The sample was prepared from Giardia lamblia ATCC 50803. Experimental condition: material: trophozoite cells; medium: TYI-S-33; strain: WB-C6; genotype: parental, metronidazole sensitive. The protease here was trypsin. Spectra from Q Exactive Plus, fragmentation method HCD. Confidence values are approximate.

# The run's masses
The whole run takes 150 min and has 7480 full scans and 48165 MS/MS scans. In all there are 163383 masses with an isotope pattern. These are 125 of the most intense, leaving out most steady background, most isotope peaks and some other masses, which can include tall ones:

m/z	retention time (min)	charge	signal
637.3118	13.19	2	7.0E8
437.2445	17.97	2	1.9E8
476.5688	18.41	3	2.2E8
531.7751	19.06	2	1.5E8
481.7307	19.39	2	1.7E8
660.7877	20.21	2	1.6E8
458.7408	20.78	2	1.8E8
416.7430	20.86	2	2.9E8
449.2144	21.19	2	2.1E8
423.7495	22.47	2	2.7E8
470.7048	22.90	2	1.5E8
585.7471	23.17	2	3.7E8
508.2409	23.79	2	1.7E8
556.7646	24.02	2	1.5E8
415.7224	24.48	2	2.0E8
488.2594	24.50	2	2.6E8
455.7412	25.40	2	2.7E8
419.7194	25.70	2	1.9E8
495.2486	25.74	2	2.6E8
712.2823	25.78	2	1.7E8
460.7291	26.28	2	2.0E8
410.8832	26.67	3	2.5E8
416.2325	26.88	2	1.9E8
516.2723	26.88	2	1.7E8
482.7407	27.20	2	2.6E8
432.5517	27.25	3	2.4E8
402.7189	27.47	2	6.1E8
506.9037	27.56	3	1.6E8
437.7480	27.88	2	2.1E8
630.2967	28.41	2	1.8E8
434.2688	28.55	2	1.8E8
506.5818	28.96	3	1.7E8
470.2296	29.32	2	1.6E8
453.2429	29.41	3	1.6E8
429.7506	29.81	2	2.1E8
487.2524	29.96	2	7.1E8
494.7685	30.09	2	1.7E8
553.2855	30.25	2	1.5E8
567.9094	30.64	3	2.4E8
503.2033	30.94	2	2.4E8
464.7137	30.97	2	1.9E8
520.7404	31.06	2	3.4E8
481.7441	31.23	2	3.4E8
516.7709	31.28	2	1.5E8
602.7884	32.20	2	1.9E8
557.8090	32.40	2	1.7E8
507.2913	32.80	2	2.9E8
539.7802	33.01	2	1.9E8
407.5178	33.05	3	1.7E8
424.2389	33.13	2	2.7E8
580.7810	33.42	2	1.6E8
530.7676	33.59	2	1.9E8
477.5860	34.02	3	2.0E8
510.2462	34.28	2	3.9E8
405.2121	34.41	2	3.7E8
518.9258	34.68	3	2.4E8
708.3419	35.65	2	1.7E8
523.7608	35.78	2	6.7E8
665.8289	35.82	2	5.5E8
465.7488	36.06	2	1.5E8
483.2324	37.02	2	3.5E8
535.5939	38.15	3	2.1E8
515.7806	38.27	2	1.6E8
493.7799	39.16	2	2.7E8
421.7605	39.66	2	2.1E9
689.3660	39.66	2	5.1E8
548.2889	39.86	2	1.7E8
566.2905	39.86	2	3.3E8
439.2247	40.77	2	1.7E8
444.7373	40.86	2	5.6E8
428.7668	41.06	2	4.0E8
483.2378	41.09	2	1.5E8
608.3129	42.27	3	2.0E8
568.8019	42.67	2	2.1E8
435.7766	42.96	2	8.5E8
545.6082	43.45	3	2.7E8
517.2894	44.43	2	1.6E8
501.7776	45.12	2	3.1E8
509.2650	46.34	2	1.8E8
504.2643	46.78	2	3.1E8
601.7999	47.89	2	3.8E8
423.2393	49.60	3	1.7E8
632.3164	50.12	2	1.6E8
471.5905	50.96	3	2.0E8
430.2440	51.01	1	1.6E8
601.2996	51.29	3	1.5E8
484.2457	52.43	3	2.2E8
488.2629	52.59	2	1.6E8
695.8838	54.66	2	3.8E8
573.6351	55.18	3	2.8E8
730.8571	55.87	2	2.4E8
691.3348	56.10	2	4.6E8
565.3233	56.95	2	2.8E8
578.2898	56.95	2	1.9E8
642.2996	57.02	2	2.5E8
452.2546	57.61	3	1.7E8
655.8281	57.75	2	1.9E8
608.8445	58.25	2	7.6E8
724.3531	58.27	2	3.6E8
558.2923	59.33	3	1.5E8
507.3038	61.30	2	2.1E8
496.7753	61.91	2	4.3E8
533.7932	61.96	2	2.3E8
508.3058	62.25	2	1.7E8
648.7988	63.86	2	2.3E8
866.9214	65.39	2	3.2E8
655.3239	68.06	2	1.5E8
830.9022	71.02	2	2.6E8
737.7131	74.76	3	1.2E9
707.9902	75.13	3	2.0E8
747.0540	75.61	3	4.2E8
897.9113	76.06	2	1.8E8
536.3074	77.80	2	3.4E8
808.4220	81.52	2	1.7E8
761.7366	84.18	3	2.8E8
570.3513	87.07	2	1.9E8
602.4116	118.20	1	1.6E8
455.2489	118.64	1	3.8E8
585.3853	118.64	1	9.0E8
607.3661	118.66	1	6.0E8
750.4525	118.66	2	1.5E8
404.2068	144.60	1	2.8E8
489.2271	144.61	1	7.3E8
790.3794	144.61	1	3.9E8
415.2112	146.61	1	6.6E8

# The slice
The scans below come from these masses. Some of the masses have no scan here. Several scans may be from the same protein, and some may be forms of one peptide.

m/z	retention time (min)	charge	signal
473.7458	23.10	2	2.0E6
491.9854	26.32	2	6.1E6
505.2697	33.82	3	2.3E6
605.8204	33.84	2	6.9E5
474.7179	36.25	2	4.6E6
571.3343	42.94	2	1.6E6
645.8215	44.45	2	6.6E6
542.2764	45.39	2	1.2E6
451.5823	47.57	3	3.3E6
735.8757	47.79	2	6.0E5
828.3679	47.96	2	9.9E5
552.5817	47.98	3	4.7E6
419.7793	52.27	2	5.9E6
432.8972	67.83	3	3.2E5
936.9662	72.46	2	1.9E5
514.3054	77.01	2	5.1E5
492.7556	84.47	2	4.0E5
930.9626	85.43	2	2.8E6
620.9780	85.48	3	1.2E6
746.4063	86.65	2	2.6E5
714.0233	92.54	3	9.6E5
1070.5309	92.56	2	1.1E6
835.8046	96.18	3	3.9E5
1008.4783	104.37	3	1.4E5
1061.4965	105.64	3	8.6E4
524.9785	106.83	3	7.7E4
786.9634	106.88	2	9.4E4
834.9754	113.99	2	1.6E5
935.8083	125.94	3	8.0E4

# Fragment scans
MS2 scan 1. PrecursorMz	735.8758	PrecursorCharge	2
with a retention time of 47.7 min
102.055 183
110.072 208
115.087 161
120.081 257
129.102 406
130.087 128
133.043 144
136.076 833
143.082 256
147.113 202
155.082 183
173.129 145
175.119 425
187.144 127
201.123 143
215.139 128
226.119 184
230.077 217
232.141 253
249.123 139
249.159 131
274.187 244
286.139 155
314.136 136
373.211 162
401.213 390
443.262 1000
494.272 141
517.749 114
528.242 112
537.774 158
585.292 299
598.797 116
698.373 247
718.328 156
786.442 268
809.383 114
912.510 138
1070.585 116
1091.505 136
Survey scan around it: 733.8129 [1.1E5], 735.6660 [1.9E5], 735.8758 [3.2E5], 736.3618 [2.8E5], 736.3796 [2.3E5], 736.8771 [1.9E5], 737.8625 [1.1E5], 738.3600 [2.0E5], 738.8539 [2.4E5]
Peaks accounted for: 147.113 (y1); 443.262 (y4); 786.442 (y7); 1070.585 (y10); 143.082 (b2); 129.102 (y1-H2O); 130.087 (y1-NH3); 201.123 (y2-NH3); 115.087 (a2); 102.055 (imm E)
Assignment: AAEENGLTEIPQAK (good)
Protein: Dynein heavy chain (GL50803_00101138, A8BFS2)

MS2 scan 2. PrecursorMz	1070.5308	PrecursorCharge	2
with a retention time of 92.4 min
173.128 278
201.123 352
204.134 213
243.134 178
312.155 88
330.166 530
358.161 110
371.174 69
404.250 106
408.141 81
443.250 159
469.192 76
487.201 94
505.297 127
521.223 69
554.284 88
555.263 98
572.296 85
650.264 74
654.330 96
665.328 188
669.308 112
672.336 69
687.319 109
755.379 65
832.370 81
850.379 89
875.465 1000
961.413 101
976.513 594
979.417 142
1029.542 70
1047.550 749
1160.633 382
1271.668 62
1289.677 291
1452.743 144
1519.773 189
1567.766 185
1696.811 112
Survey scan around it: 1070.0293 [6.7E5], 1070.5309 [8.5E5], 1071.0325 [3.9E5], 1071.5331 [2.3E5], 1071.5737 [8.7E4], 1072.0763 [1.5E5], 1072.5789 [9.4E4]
Peaks accounted for: 204.134 (y2); 404.250 (y4); 505.297 (y5); 665.328 (y6); 875.465 (y8); 976.513 (y9); 1047.550 (y10); 1160.633 (y11); 1289.677 (y12); 1452.743 (y13); 1567.766 (y14); 1696.811 (y15); 201.123 (b2); 330.166 (b3); 443.250 (b4); 572.296 (b5); 687.319 (b6); 850.379 (b7); 979.417 (b8); 1029.542 (y10-H2O); 1271.668 (y12-H2O); 312.155 (b3-H2O); 554.284 (b5-H2O); 669.308 (b6-H2O); 832.370 (b7-H2O); 961.413 (b8-H2O); 173.128 (a2); 243.134 (int LE); 358.161 (int LED); 371.174 (int PLC(cam)); 408.141 (int EDY); 487.201 (int ELED); 521.223 (int LEDY); 672.336 (int PLC(cam)TTV)
Assignment: SLELEDYEIATPLC(cam)TTVGK as its M+1 isotope (firm)
Protein: uracil phosphoribosyltransferase (GL50803_006563, E2RTS0)

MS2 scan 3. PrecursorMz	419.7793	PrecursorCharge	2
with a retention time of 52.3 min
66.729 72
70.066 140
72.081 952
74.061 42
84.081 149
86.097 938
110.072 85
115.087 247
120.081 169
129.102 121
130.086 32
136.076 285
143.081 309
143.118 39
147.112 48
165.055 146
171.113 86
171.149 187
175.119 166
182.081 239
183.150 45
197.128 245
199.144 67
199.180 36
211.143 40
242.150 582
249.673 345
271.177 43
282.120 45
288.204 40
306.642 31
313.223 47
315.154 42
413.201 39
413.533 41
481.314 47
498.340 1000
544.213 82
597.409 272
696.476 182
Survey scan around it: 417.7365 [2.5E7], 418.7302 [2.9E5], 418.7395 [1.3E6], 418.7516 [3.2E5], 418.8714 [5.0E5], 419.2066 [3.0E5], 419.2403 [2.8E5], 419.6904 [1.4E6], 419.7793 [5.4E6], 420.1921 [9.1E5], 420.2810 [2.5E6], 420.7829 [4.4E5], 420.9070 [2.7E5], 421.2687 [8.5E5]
Peaks accounted for: 175.119 (y1); 288.204 (y2); 498.340 (y4); 249.673 (y4 2+); 597.409 (y5); 696.476 (y6); 143.081 (b2); 242.150 (b3); 271.177 (y2-NH3); 481.314 (y4-NH3); 115.087 (a2); 143.118 (int AV-CO); 171.113 (int AV); 171.149 (int VV-CO); 183.150 (int PI-CO); 197.128 (int VP); 199.144 (int VV); 211.143 (int PI); 70.066 (imm P); 72.081 (imm V); 86.097 (imm L/I)
Assignment: AAVVPILR (firm)
Protein: uracil phosphoribosyltransferase (GL50803_006563, E2RTS0)

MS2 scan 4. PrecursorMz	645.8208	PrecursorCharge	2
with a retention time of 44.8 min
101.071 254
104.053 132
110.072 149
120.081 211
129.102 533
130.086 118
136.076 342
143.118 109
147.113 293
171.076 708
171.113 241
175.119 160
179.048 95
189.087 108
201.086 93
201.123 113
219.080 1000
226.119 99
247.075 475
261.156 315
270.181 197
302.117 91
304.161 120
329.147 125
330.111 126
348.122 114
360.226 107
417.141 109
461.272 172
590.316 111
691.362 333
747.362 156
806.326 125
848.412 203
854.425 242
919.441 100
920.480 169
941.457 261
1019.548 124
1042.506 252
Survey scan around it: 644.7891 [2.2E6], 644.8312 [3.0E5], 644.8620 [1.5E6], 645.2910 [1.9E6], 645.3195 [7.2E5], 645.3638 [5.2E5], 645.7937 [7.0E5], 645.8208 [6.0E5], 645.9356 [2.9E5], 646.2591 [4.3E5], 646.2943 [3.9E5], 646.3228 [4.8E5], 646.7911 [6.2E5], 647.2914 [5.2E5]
Peaks accounted for: 175.119 (y1); 304.161 (y2); 747.362 (y7); 848.412 (y8); 201.086 (b2); 329.147 (b3); 854.425 (b9-NH3); 101.071 (imm Q)
Assignment: AEQLTGALSDER as its M+1 isotope (good)
Protein: Dynein heavy chain (GL50803_00101138, A8BFS2)

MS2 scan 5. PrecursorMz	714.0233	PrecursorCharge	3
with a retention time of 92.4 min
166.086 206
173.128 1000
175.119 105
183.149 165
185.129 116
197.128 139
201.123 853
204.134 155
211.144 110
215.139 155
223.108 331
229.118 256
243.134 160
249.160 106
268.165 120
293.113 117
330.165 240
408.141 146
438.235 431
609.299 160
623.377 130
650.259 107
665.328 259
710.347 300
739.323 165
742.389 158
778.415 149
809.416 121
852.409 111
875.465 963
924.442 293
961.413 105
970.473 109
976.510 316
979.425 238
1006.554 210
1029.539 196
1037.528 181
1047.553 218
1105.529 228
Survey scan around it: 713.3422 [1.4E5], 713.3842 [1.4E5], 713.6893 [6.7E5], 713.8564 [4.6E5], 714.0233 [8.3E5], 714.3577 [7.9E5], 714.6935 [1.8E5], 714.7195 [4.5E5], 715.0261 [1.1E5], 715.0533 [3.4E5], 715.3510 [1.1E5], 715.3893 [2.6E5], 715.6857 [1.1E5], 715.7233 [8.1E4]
Peaks accounted for: 204.134 (y2); 665.328 (y6); 778.415 (y7); 875.465 (y8); 438.235 (y8 2+); 976.510 (y9); 1047.553 (y10); 201.123 (b2); 330.165 (b3); 979.425 (b8); 1029.539 (y10-H2O); 961.413 (b8-H2O); 173.128 (a2); 183.149 (int PL-CO); 185.129 (int IA); 211.144 (int PL); 215.139 (int LE-CO); 243.134 (int LE); 293.113 (int YE); 408.141 (int EDY)
Assignment: SLELEDYEIATPLC(cam)TTVGK as its M+1 isotope (firm)
Protein: uracil phosphoribosyltransferase (GL50803_006563, E2RTS0)

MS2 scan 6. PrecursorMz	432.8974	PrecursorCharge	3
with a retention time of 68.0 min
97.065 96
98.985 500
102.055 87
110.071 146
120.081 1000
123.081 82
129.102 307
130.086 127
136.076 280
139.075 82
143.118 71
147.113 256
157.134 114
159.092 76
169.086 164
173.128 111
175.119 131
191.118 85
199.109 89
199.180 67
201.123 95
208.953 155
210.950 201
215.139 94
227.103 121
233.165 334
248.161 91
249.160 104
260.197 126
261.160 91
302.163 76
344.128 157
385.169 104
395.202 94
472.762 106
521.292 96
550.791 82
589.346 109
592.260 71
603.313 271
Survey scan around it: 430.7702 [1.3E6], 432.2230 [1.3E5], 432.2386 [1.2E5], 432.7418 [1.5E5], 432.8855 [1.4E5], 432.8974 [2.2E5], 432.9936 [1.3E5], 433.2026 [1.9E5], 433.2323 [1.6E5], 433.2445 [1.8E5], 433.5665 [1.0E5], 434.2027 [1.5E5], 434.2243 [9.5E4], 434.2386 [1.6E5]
Peaks accounted for: 147.113 (y1); 248.161 (y2); 395.202 (y9 3+); 129.102 (y1-H2O); 130.086 (y1-NH3); 102.055 (imm E); 110.071 (imm H); 159.092 (imm W)
Assignment: IPELC(cam)LWHTK (speculative); IPEIC(cam)LWHTK (speculative)
These differ only by I and L, which have the same mass.
Protein: Uncharacterized protein (GL50803_007876, A8BMQ8), if the peptide is right

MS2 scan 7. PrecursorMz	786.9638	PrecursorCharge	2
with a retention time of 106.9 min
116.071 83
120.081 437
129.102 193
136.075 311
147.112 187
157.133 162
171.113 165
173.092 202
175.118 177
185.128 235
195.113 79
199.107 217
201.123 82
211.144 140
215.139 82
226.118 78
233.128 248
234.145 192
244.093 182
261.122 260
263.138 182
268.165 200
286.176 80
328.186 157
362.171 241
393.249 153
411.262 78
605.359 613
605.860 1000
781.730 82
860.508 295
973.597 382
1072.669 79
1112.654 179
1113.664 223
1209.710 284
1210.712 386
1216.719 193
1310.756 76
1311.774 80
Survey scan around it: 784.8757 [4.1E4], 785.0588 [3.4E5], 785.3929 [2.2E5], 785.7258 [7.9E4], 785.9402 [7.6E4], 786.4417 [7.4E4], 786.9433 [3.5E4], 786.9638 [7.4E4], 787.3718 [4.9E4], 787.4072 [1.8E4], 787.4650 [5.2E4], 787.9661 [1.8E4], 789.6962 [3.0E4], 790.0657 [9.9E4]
Peaks accounted for: 147.112 (y1); 860.508 (y8); 973.597 (y9); 1072.669 (y10); 1216.719 (y12); 185.128 (b2); 286.176 (b3); 129.102 (y1-H2O); 268.165 (b3-H2O); 157.133 (a2)
Assignment: LATAGSVIATIDTLVK (good)
Protein: uracil phosphoribosyltransferase (GL50803_006563, E2RTS0)

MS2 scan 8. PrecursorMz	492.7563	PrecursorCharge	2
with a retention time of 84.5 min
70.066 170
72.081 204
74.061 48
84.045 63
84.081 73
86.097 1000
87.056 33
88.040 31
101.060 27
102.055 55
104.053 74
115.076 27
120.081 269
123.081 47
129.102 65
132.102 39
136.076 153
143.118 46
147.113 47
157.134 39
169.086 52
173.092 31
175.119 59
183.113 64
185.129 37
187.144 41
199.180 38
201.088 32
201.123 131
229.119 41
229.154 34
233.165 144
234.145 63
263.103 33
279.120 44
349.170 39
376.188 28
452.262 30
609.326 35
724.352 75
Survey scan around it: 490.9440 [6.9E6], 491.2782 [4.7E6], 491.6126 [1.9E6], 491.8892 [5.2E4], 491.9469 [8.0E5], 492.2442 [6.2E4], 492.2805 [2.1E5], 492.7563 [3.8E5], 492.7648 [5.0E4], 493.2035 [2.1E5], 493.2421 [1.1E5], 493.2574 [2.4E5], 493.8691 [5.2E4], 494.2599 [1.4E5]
Peaks accounted for: 147.113 (y1); 234.145 (y2); 349.170 (y3); 609.326 (y5); 724.352 (y6); 376.188 (b3); 129.102 (y1-H2O); 233.165 (a2); 201.123 (int LD-CO); 229.119 (int LD); 263.103 (int FD); 84.081 (imm K-NH3); 86.097 (imm L/I); 88.040 (imm D); 120.081 (imm F)
Assignment: LFDFLDSK (good); LFDFSIDK (speculative)
Different peptides fit this precursor.
Protein: Uncharacterized protein (GL50803_00103125, D3KHR6)

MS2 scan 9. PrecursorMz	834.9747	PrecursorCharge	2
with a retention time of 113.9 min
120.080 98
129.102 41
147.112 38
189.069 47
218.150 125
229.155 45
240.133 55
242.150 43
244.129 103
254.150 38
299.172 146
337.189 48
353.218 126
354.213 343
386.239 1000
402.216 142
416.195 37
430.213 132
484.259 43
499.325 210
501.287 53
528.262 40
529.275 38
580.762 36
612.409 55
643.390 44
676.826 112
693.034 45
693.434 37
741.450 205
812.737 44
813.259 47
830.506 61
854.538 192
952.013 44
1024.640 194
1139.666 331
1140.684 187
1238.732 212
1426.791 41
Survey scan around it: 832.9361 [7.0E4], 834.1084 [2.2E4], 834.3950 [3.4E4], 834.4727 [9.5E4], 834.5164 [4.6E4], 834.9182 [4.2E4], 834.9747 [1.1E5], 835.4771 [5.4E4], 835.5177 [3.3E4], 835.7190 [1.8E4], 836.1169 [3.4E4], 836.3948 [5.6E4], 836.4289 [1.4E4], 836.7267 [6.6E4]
Peaks accounted for: 147.112 (y1); 218.150 (y2); 386.239 (y4); 499.325 (y5); 612.409 (y6); 741.450 (y7); 854.538 (y8); 1024.640 (y10); 1139.666 (y11); 1238.732 (y12); 1426.791 (y14); 242.150 (b3); 299.172 (b4); 430.213 (b5); 529.275 (b6); 129.102 (y1-H2O); 402.216 (a5); 501.287 (a6); 189.069 (int GM); 240.133 (int PAA); 353.218 (int LPAA)
Assignment: AGLGMVDGLLEILPAAK as its M+1 isotope (firm)
Protein: uracil phosphoribosyltransferase (GL50803_006563, E2RTS0)

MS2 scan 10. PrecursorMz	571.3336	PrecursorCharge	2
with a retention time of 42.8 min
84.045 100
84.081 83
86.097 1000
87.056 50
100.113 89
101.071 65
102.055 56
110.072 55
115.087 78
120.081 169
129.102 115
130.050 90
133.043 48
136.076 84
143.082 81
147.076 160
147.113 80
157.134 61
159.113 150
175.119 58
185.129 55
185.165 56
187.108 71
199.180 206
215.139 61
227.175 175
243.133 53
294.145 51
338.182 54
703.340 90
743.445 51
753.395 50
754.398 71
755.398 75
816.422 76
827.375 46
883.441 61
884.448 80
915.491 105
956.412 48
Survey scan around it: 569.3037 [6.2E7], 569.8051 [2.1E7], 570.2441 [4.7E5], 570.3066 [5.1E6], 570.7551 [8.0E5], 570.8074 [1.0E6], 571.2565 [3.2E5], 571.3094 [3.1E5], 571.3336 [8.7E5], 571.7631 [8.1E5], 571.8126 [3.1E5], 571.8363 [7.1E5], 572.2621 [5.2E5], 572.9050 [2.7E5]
Peaks accounted for: 147.113 (y1); 703.340 (y8); 816.422 (y9); 915.491 (y10); 227.175 (b2); 129.102 (y1-H2O); 187.108 (y2-NH3); 199.180 (a2); 84.081 (imm K-NH3); 86.097 (imm L/I); 87.056 (imm N)
Assignment: IIVLNGPSGSGK (good)
Protein: guanylate kinase (GL50803_007203, A8BBV5)

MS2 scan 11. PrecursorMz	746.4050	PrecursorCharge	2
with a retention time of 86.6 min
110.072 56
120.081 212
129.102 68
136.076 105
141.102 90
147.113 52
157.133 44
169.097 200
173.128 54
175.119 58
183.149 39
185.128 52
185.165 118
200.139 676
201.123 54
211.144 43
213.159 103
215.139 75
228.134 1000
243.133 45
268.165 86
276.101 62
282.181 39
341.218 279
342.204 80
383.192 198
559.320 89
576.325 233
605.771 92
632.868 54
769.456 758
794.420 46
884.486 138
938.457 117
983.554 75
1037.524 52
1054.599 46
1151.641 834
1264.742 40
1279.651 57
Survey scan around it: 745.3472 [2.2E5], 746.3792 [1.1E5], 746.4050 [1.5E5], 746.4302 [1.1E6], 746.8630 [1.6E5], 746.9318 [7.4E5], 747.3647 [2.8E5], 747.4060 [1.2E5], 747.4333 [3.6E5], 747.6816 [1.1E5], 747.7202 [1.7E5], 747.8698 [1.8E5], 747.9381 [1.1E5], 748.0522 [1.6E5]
Peaks accounted for: 175.119 (y1); 938.457 (y7); 1037.524 (y8); 1279.651 (y10); 213.159 (b2); 342.204 (b3); 185.165 (a2); 136.076 (imm Y)
Assignment: IVELVTQLEEYR (good)
Protein: Dynein heavy chain (GL50803_00101138, A8BFS2)
Probable co-eluting peptide: NIIPAVDPLPSLSR, 2+, precursor 746.43. Ions: 228.134 (b2); 341.218 (b3); 559.320 (y5); 769.456 (y7); 884.486 (y8); 983.554 (y9); 1151.641 (y11)

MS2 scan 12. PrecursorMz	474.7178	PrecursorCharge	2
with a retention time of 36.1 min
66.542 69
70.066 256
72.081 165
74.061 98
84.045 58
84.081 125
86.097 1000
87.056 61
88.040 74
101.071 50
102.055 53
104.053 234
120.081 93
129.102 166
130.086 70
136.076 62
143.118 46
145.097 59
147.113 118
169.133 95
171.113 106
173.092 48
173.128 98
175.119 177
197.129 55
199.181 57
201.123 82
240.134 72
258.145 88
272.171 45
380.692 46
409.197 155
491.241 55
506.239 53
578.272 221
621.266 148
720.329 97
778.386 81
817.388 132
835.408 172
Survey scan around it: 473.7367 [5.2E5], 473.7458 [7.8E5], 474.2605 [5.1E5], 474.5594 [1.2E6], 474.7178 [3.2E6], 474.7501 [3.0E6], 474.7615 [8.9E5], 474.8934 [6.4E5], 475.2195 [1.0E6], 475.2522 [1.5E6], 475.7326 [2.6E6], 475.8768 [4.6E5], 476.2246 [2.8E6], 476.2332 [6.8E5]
Peaks accounted for: 175.119 (y1); 506.239 (y4); 621.266 (y5); 720.329 (y6); 817.388 (y7); 409.197 (y7 2+); 70.066 (imm P); 72.081 (imm V); 84.045 (imm E-H2O); 88.040 (imm D); 102.055 (imm E); 104.053 (imm M)
Assignment: MPVDMAER (firm)
Protein: uracil phosphoribosyltransferase (GL50803_006563, E2RTS0)
Probable co-eluting peptide: IGSLSMANR, 2+, precursor 474.75. Ions: 171.113 (b2); 258.145 (b3); 491.241 (y4); 578.272 (y5); 778.386 (y7); 835.408 (y8)

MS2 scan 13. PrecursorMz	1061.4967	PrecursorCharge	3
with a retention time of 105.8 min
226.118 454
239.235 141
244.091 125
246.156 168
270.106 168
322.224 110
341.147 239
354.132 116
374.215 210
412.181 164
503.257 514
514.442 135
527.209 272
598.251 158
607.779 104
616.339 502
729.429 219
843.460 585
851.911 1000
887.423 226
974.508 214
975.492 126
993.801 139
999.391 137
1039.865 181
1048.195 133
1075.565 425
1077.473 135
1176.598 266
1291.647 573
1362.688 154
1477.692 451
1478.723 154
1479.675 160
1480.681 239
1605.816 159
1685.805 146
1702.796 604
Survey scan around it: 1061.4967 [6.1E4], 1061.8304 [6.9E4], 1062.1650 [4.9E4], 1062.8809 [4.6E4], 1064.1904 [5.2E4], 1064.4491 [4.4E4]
Peaks accounted for: -
Assignment: unassigned

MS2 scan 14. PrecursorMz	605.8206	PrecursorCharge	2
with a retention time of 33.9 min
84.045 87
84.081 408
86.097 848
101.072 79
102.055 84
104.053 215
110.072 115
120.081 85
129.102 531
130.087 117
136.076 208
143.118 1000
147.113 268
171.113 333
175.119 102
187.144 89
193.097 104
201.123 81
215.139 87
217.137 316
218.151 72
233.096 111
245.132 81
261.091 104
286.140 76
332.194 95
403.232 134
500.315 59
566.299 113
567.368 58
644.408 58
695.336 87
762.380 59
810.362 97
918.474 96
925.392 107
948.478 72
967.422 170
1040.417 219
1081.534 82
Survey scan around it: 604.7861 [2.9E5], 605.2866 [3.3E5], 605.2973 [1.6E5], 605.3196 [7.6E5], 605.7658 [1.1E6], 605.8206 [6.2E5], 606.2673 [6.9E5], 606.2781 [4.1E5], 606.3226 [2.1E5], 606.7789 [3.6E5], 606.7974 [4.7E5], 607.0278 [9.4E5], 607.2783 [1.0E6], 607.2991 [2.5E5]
Peaks accounted for: 147.113 (y1); 644.408 (y6); 918.474 (y8); 1081.534 (y9); 129.102 (y1-H2O); 130.087 (y1-NH3); 84.081 (imm K-NH3); 86.097 (imm L/I); 136.076 (imm Y)
Assignment: KYNC(cam)PLSSIK as its M+1 isotope (good)
Protein: uracil phosphoribosyltransferase (GL50803_006563, E2RTS0)

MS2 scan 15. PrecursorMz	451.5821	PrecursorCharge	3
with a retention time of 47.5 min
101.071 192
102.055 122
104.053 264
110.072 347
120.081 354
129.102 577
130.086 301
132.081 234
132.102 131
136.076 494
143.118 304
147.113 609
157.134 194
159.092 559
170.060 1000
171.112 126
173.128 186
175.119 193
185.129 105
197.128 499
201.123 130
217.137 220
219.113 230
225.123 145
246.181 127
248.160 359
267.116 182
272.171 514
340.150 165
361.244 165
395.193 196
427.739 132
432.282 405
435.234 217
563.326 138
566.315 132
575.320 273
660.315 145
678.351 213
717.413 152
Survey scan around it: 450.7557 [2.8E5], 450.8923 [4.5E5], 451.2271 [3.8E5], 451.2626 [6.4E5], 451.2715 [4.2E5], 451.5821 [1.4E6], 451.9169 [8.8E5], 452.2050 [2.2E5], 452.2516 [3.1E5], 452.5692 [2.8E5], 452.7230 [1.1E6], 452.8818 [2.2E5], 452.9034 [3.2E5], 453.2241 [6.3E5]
Peaks accounted for: 147.113 (y1); 246.181 (y2); 717.413 (y6); 427.739 (y7 2+); 129.102 (y1-H2O); 130.086 (y1-NH3); 575.320 (y10-NH3 2+); 101.071 (imm Q); 102.055 (imm E); 110.072 (imm H); 159.092 (imm W)
Assignment: WQIAHTQEIVK (good)
Protein: Heat shock protein 70 (GL50803_0017432, A8BD15)

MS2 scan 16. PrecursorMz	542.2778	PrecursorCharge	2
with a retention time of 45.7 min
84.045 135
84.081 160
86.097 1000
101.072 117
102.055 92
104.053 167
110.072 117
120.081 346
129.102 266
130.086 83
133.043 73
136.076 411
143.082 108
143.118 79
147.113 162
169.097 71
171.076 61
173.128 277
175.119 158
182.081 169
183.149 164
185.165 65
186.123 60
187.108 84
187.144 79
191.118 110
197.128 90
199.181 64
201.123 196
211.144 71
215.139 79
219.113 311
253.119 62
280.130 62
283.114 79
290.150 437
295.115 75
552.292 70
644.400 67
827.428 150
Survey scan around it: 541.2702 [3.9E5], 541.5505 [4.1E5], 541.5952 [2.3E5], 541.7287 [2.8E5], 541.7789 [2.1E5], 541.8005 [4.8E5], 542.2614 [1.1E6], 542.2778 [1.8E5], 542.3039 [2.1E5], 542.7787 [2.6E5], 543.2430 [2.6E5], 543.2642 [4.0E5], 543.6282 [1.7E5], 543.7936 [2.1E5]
Peaks accounted for: 147.113 (y1); 644.400 (y6); 129.102 (y1-H2O); 130.086 (y1-NH3); 84.081 (imm K-NH3); 86.097 (imm L/I); 133.043 (imm C(cam)); 136.076 (imm Y)
Assignment: YNC(cam)PLSSIK as its M+2 isotope (speculative)
Protein: uracil phosphoribosyltransferase (GL50803_006563, E2RTS0), if the peptide is right

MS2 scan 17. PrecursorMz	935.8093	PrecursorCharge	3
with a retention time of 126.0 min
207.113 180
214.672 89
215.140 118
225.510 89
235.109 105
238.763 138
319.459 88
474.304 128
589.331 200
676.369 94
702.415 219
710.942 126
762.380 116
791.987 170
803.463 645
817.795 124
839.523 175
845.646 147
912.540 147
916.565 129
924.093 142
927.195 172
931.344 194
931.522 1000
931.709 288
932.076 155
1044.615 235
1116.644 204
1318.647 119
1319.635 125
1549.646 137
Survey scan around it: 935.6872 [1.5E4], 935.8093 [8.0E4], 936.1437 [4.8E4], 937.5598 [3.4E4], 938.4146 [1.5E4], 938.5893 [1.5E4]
Peaks accounted for: 474.304 (y4); 589.331 (y5); 702.415 (y6); 803.463 (y7); 931.522 (y8); 1044.615 (y9); 235.109 (b2); 207.113 (a2); 215.140 (int TL)
Assignment: SFYDVHIINDNLEEAIQTLDLSVR as its M+1 isotope (good)
Protein: guanylate kinase (GL50803_007203, A8BBV5)

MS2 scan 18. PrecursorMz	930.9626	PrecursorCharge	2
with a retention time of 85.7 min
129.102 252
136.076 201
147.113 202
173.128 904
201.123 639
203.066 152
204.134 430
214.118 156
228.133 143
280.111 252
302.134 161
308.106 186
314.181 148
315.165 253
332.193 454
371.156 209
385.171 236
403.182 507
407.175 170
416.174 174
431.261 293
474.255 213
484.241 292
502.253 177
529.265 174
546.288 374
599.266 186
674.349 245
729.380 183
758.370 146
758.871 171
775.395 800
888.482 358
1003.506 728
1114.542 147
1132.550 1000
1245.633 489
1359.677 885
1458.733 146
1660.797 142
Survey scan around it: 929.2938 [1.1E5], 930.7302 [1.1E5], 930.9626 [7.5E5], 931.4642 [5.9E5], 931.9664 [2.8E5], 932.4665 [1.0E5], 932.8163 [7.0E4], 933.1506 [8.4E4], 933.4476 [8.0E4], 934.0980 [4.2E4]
Peaks accounted for: 147.113 (y1); 204.134 (y2); 332.193 (y3); 431.261 (y4); 546.288 (y5); 674.349 (y6); 775.395 (y7); 888.482 (y8); 1003.506 (y9); 1132.550 (y10); 1245.633 (y11); 1359.677 (y12); 1458.733 (y13); 1660.797 (y15); 201.123 (b2); 403.182 (b4); 502.253 (b5); 729.380 (b7); 129.102 (y1-H2O); 314.181 (y3-H2O); 315.165 (y3-NH3); 529.265 (y5-NH3); 758.370 (y7-NH3); 1114.542 (y10-H2O); 385.171 (b4-H2O); 484.241 (b5-H2O); 599.266 (b6-NH3); 173.128 (a2); 474.255 (a5); 203.066 (int SD); 214.118 (int VN); 228.133 (int NL); 302.134 (int SDV)
Assignment: SISDVNLEDITQDVQGK (firm)
Protein: Heat shock protein 70 (GL50803_0017432, A8BD15)

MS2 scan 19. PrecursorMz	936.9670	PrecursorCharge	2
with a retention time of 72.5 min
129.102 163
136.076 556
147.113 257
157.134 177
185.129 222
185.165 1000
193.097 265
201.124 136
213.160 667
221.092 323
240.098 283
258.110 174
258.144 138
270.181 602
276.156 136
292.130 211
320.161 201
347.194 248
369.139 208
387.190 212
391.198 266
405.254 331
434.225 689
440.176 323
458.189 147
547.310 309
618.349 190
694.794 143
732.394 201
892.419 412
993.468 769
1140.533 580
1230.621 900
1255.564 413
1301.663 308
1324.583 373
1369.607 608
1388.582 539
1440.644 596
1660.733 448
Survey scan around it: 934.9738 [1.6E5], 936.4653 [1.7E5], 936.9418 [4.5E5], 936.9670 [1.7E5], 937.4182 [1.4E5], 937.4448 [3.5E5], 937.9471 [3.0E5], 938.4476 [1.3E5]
Peaks accounted for: 147.113 (y1); 276.156 (y2); 1230.621 (y12); 1301.663 (y13); 258.110 (b2); 458.189 (b4); 129.102 (y1-H2O); 258.144 (y2-H2O); 240.098 (b2-H2O); 369.139 (b3-H2O); 440.176 (b4-H2O)
Assignment: EQEALAPELEVAAASSEK as its M+1 isotope (good)
Protein: Dynein heavy chain (GL50803_00101138, A8BFS2)

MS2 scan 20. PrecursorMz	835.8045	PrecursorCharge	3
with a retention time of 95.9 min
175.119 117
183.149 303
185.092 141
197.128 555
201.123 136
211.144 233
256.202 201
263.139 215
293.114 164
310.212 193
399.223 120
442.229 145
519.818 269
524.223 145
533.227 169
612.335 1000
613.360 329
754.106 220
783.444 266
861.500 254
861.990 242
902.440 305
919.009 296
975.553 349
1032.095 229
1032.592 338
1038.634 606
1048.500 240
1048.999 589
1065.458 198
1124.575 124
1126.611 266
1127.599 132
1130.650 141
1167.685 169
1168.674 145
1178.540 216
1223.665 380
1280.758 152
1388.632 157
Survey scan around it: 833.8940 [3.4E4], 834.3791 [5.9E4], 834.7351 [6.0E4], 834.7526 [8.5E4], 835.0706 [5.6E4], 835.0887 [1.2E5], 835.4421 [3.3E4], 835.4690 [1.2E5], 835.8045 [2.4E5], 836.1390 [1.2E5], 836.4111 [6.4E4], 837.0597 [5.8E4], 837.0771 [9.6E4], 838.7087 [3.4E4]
Peaks accounted for: 175.119 (y1); 613.360 (y5); 1038.634 (y9); 519.818 (y9 2+); 1167.685 (y10); 1280.758 (y11); 783.444 (y14 2+); 861.500 (y16 2+); 919.009 (y17 2+); 975.553 (y18 2+); 1032.095 (y19 2+); 442.229 (b5); 310.212 (int PVI); 399.223 (int ILDG); 1032.592 (y19 2+ isotope)
Assignment: SGTPVILDGVGEVIEPSLKPVIER as its M+1 isotope (good)
Protein: Dynein heavy chain (GL50803_00101138, A8BFS2)

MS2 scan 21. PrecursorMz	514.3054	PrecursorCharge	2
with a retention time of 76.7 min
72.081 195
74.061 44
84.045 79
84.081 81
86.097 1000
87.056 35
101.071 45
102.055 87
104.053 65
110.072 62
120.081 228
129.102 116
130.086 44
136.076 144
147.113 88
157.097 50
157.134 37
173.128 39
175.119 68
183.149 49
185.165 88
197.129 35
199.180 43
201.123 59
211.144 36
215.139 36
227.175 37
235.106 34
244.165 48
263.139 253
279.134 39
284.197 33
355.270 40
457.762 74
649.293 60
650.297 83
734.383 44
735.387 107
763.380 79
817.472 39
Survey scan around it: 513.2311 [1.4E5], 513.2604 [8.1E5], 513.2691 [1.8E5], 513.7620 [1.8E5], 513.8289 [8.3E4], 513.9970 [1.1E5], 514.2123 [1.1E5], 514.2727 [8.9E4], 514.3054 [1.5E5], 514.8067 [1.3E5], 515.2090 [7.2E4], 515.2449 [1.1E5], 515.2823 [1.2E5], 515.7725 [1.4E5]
Peaks accounted for: 147.113 (y1); 817.472 (y7); 457.762 (y8 2+); 211.144 (b2); 129.102 (y1-H2O); 130.086 (y1-NH3); 183.149 (a2); 84.045 (imm E-H2O); 84.081 (imm K-NH3); 86.097 (imm L/I); 102.055 (imm E)
Assignment: LPSLLDIEK (good)
Protein: Dynein heavy chain (GL50803_00101138, A8BFS2)

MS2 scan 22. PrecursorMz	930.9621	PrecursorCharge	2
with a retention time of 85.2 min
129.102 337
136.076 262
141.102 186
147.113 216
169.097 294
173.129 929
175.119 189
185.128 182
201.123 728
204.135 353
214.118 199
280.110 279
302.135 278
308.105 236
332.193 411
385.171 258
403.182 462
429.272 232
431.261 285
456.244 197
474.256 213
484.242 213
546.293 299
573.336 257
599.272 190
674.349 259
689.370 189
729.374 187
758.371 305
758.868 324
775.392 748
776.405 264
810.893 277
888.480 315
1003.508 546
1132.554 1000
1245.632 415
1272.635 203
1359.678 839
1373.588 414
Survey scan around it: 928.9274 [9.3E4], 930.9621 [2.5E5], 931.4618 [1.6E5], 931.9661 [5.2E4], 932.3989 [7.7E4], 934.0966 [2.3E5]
The same precursor as scan 18. The peaks in common include scan 18's y5, y6, y7, y8, y9, y10, y11 and y12.
Peaks accounted for: 147.113 (y1); 204.135 (y2); 332.193 (y3); 431.261 (y4); 546.293 (y5); 674.349 (y6); 775.392 (y7); 888.480 (y8); 1003.508 (y9); 1132.554 (y10); 1245.632 (y11); 1359.678 (y12); 201.123 (b2); 403.182 (b4); 729.374 (b7); 129.102 (y1-H2O); 758.371 (y7-NH3); 385.171 (b4-H2O); 484.242 (b5-H2O); 599.272 (b6-NH3); 173.129 (a2); 214.118 (int VN); 302.135 (int SDV); 456.244 (int VNLE)
Assignment: SISDVNLEDITQDVQGK (firm)
Protein: Heat shock protein 70 (GL50803_0017432, A8BD15)

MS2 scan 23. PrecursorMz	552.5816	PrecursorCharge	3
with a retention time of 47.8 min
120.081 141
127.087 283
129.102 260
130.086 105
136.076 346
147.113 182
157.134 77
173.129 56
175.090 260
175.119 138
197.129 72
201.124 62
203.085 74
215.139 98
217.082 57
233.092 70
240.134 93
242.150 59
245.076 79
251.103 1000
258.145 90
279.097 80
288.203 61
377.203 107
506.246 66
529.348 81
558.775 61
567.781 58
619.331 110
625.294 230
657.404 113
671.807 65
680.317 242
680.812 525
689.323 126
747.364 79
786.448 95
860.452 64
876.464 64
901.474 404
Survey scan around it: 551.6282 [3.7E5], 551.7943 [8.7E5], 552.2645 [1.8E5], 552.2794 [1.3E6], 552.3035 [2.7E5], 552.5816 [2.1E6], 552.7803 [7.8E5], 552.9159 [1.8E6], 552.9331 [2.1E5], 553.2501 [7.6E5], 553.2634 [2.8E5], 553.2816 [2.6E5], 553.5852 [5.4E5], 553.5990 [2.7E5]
Peaks accounted for: 147.113 (y1); 377.203 (y3); 506.246 (y4); 619.331 (y5); 876.464 (y7); 567.781 (y9 2+); 625.294 (y10 2+); 689.323 (y11 2+); 279.097 (b2); 129.102 (y1-H2O); 130.086 (y1-NH3); 258.145 (y2-H2O); 558.775 (y9-H2O 2+); 680.317 (y11-H2O 2+); 680.812 (y11-NH3 2+); 251.103 (a2); 217.082 (int DE-CO); 245.076 (int DE); 136.076 (imm Y)
Assignment: DYQDEEEKLETEK (firm)
Protein: Heat shock protein 70 (GL50803_0017432, A8BD15)

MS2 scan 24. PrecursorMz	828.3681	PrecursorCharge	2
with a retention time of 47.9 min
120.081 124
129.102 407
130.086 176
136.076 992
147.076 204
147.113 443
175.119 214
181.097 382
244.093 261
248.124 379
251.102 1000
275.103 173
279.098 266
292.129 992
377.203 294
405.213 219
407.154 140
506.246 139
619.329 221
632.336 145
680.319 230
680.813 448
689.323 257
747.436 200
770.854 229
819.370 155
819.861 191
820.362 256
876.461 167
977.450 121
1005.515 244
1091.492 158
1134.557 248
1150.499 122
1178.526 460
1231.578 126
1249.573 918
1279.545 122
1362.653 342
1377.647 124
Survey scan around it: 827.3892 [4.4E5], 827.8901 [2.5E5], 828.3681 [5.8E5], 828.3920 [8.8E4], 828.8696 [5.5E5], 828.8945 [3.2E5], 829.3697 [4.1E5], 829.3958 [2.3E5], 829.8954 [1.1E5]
The same neutral mass as scan 23, at another charge and at about the same time. Shared peaks include that scan's b2, y1, y3, y4, y5, y7 and y11 2+.
Peaks accounted for: 147.113 (y1); 377.203 (y3); 506.246 (y4); 619.329 (y5); 747.436 (y6); 876.461 (y7); 1005.515 (y8); 1134.557 (y9); 1249.573 (y10); 1377.647 (y11); 689.323 (y11 2+); 770.854 (y12 2+); 279.098 (b2); 407.154 (b3); 1150.499 (b9); 1279.545 (b10); 129.102 (y1-H2O); 130.086 (y1-NH3); 1231.578 (y10-H2O); 680.319 (y11-H2O 2+); 680.813 (y11-NH3 2+); 251.102 (a2); 819.370 (precursor-H2O 2+); 819.861 (precursor-NH3 2+); 244.093 (int QD); 292.129 (int YQ); 136.076 (imm Y); 820.362 (precursor-NH3 2+ isotope)
Assignment: DYQDEEEKLETEK (firm)
Protein: Heat shock protein 70 (GL50803_0017432, A8BD15)

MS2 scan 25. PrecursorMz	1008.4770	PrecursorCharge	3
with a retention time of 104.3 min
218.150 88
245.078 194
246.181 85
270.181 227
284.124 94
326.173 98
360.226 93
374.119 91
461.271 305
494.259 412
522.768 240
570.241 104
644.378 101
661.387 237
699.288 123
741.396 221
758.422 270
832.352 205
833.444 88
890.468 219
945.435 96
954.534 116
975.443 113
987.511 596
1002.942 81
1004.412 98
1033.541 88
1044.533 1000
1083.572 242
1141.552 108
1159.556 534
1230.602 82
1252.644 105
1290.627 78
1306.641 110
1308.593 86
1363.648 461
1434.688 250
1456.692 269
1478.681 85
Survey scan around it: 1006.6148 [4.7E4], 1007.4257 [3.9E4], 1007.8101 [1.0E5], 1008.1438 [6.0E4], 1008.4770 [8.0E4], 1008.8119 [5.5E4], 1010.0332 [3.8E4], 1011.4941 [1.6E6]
Peaks accounted for: 246.181 (y2); 360.226 (y3); 461.271 (y4); 661.387 (y6); 833.444 (y8); 890.468 (y9); 987.511 (y10); 494.259 (y10 2+); 1044.533 (y11); 522.768 (y11 2+); 1159.556 (y12); 1306.641 (y13); 1363.648 (y14); 1434.688 (y15); 270.181 (b3); 644.378 (b6); 758.422 (b7); 954.534 (b9); 1083.572 (b10); 1456.692 (b13); 1141.552 (y12-H2O); 741.396 (b7-NH3); 245.078 (int ED); 326.173 (int PVE); 374.119 (int EED); 570.241 (int PVEED); 699.288 (int PVEEDE)
Assignment: IGVINFNPVEEDEMAGFDGPGGDSLTNVK as its M+2 isotope (firm)
Protein: Dynein heavy chain (GL50803_00101138, A8BFS2)

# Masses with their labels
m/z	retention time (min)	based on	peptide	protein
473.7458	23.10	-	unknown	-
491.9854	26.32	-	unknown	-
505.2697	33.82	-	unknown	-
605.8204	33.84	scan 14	KYNC(cam)PLSSIK as its M+1 isotope	uracil phosphoribosyltransferase (E2RTS0)
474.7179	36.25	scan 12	MPVDMAER	uracil phosphoribosyltransferase (E2RTS0)
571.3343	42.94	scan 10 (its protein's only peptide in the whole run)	IIVLNGPSGSGK	guanylate kinase (A8BBV5) (rests on one peptide)
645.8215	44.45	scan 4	AEQLTGALSDER as its M+1 isotope	Dynein heavy chain (A8BFS2)
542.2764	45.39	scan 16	YNC(cam)PLSSIK as its M+2 isotope (only a guess)	uracil phosphoribosyltransferase (E2RTS0), if the peptide is right
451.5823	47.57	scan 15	WQIAHTQEIVK	Heat shock protein 70 (A8BD15)
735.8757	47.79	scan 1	AAEENGLTEIPQAK	Dynein heavy chain (A8BFS2)
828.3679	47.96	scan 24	DYQDEEEKLETEK	Heat shock protein 70 (A8BD15)
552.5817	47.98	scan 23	DYQDEEEKLETEK	Heat shock protein 70 (A8BD15)
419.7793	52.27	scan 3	AAVVPILR	uracil phosphoribosyltransferase (E2RTS0)
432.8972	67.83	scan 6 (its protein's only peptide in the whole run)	IPELC(cam)LWHTK (only a guess)	Uncharacterized protein (A8BMQ8), if the peptide is right (rests on one peptide)
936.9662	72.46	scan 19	EQEALAPELEVAAASSEK as its M+1 isotope	Dynein heavy chain (A8BFS2)
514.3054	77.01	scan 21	LPSLLDIEK	Dynein heavy chain (A8BFS2)
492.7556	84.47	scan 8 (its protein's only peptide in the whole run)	LFDFLDSK	Uncharacterized protein (D3KHR6) (rests on one peptide)
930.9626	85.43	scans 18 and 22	SISDVNLEDITQDVQGK	Heat shock protein 70 (A8BD15)
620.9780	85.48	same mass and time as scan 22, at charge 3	SISDVNLEDITQDVQGK	Heat shock protein 70 (A8BD15)
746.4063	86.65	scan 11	IVELVTQLEEYR	Dynein heavy chain (A8BFS2)
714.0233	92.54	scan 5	SLELEDYEIATPLC(cam)TTVGK as its M+1 isotope	uracil phosphoribosyltransferase (E2RTS0)
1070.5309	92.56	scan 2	SLELEDYEIATPLC(cam)TTVGK as its M+1 isotope	uracil phosphoribosyltransferase (E2RTS0)
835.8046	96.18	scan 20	SGTPVILDGVGEVIEPSLKPVIER as its M+1 isotope	Dynein heavy chain (A8BFS2)
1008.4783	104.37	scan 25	IGVINFNPVEEDEMAGFDGPGGDSLTNVK as its M+2 isotope	Dynein heavy chain (A8BFS2)
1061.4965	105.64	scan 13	unknown	-
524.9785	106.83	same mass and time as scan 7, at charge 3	LATAGSVIATIDTLVK	uracil phosphoribosyltransferase (E2RTS0)
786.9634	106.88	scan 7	LATAGSVIATIDTLVK	uracil phosphoribosyltransferase (E2RTS0)
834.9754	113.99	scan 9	AGLGMVDGLLEILPAAK as its M+1 isotope	uracil phosphoribosyltransferase (E2RTS0)
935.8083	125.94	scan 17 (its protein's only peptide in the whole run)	SFYDVHIINDNLEEAIQTLDLSVR as its M+1 isotope	guanylate kinase (A8BBV5) (rests on one peptide)

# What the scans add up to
- Scans 1, 4, 11, 19, 20, 21 and 25: 7 peptides of Dynein heavy chain (GL50803_00101138, A8BFS2). These scans cover residues 523-551, 865-876, 2577-2590, 3554-3571, 3806-3817, 3966-3989 and 4889-4897 of its 5163 residues.
- Scans 2, 3, 5, 7, 9, 12 and 14: 6 peptides of uracil phosphoribosyltransferase (GL50803_006563, E2RTS0). These scans cover residues 46-64, 71-95, 117-124 and 133-158 of its 211 residues. Scan 16 may belong here too.
- Scans 10 and 17: 2 peptides of guanylate kinase (GL50803_007203, A8BBV5). These scans cover residues 13-24 and 177-200 of its 205 residues.
- Scans 15, 18, 22, 23 and 24: 3 peptides of Heat shock protein 70 (GL50803_0017432, A8BD15). These scans cover residues 970-982, 1092-1102 and 1136-1152 of its 1243 residues.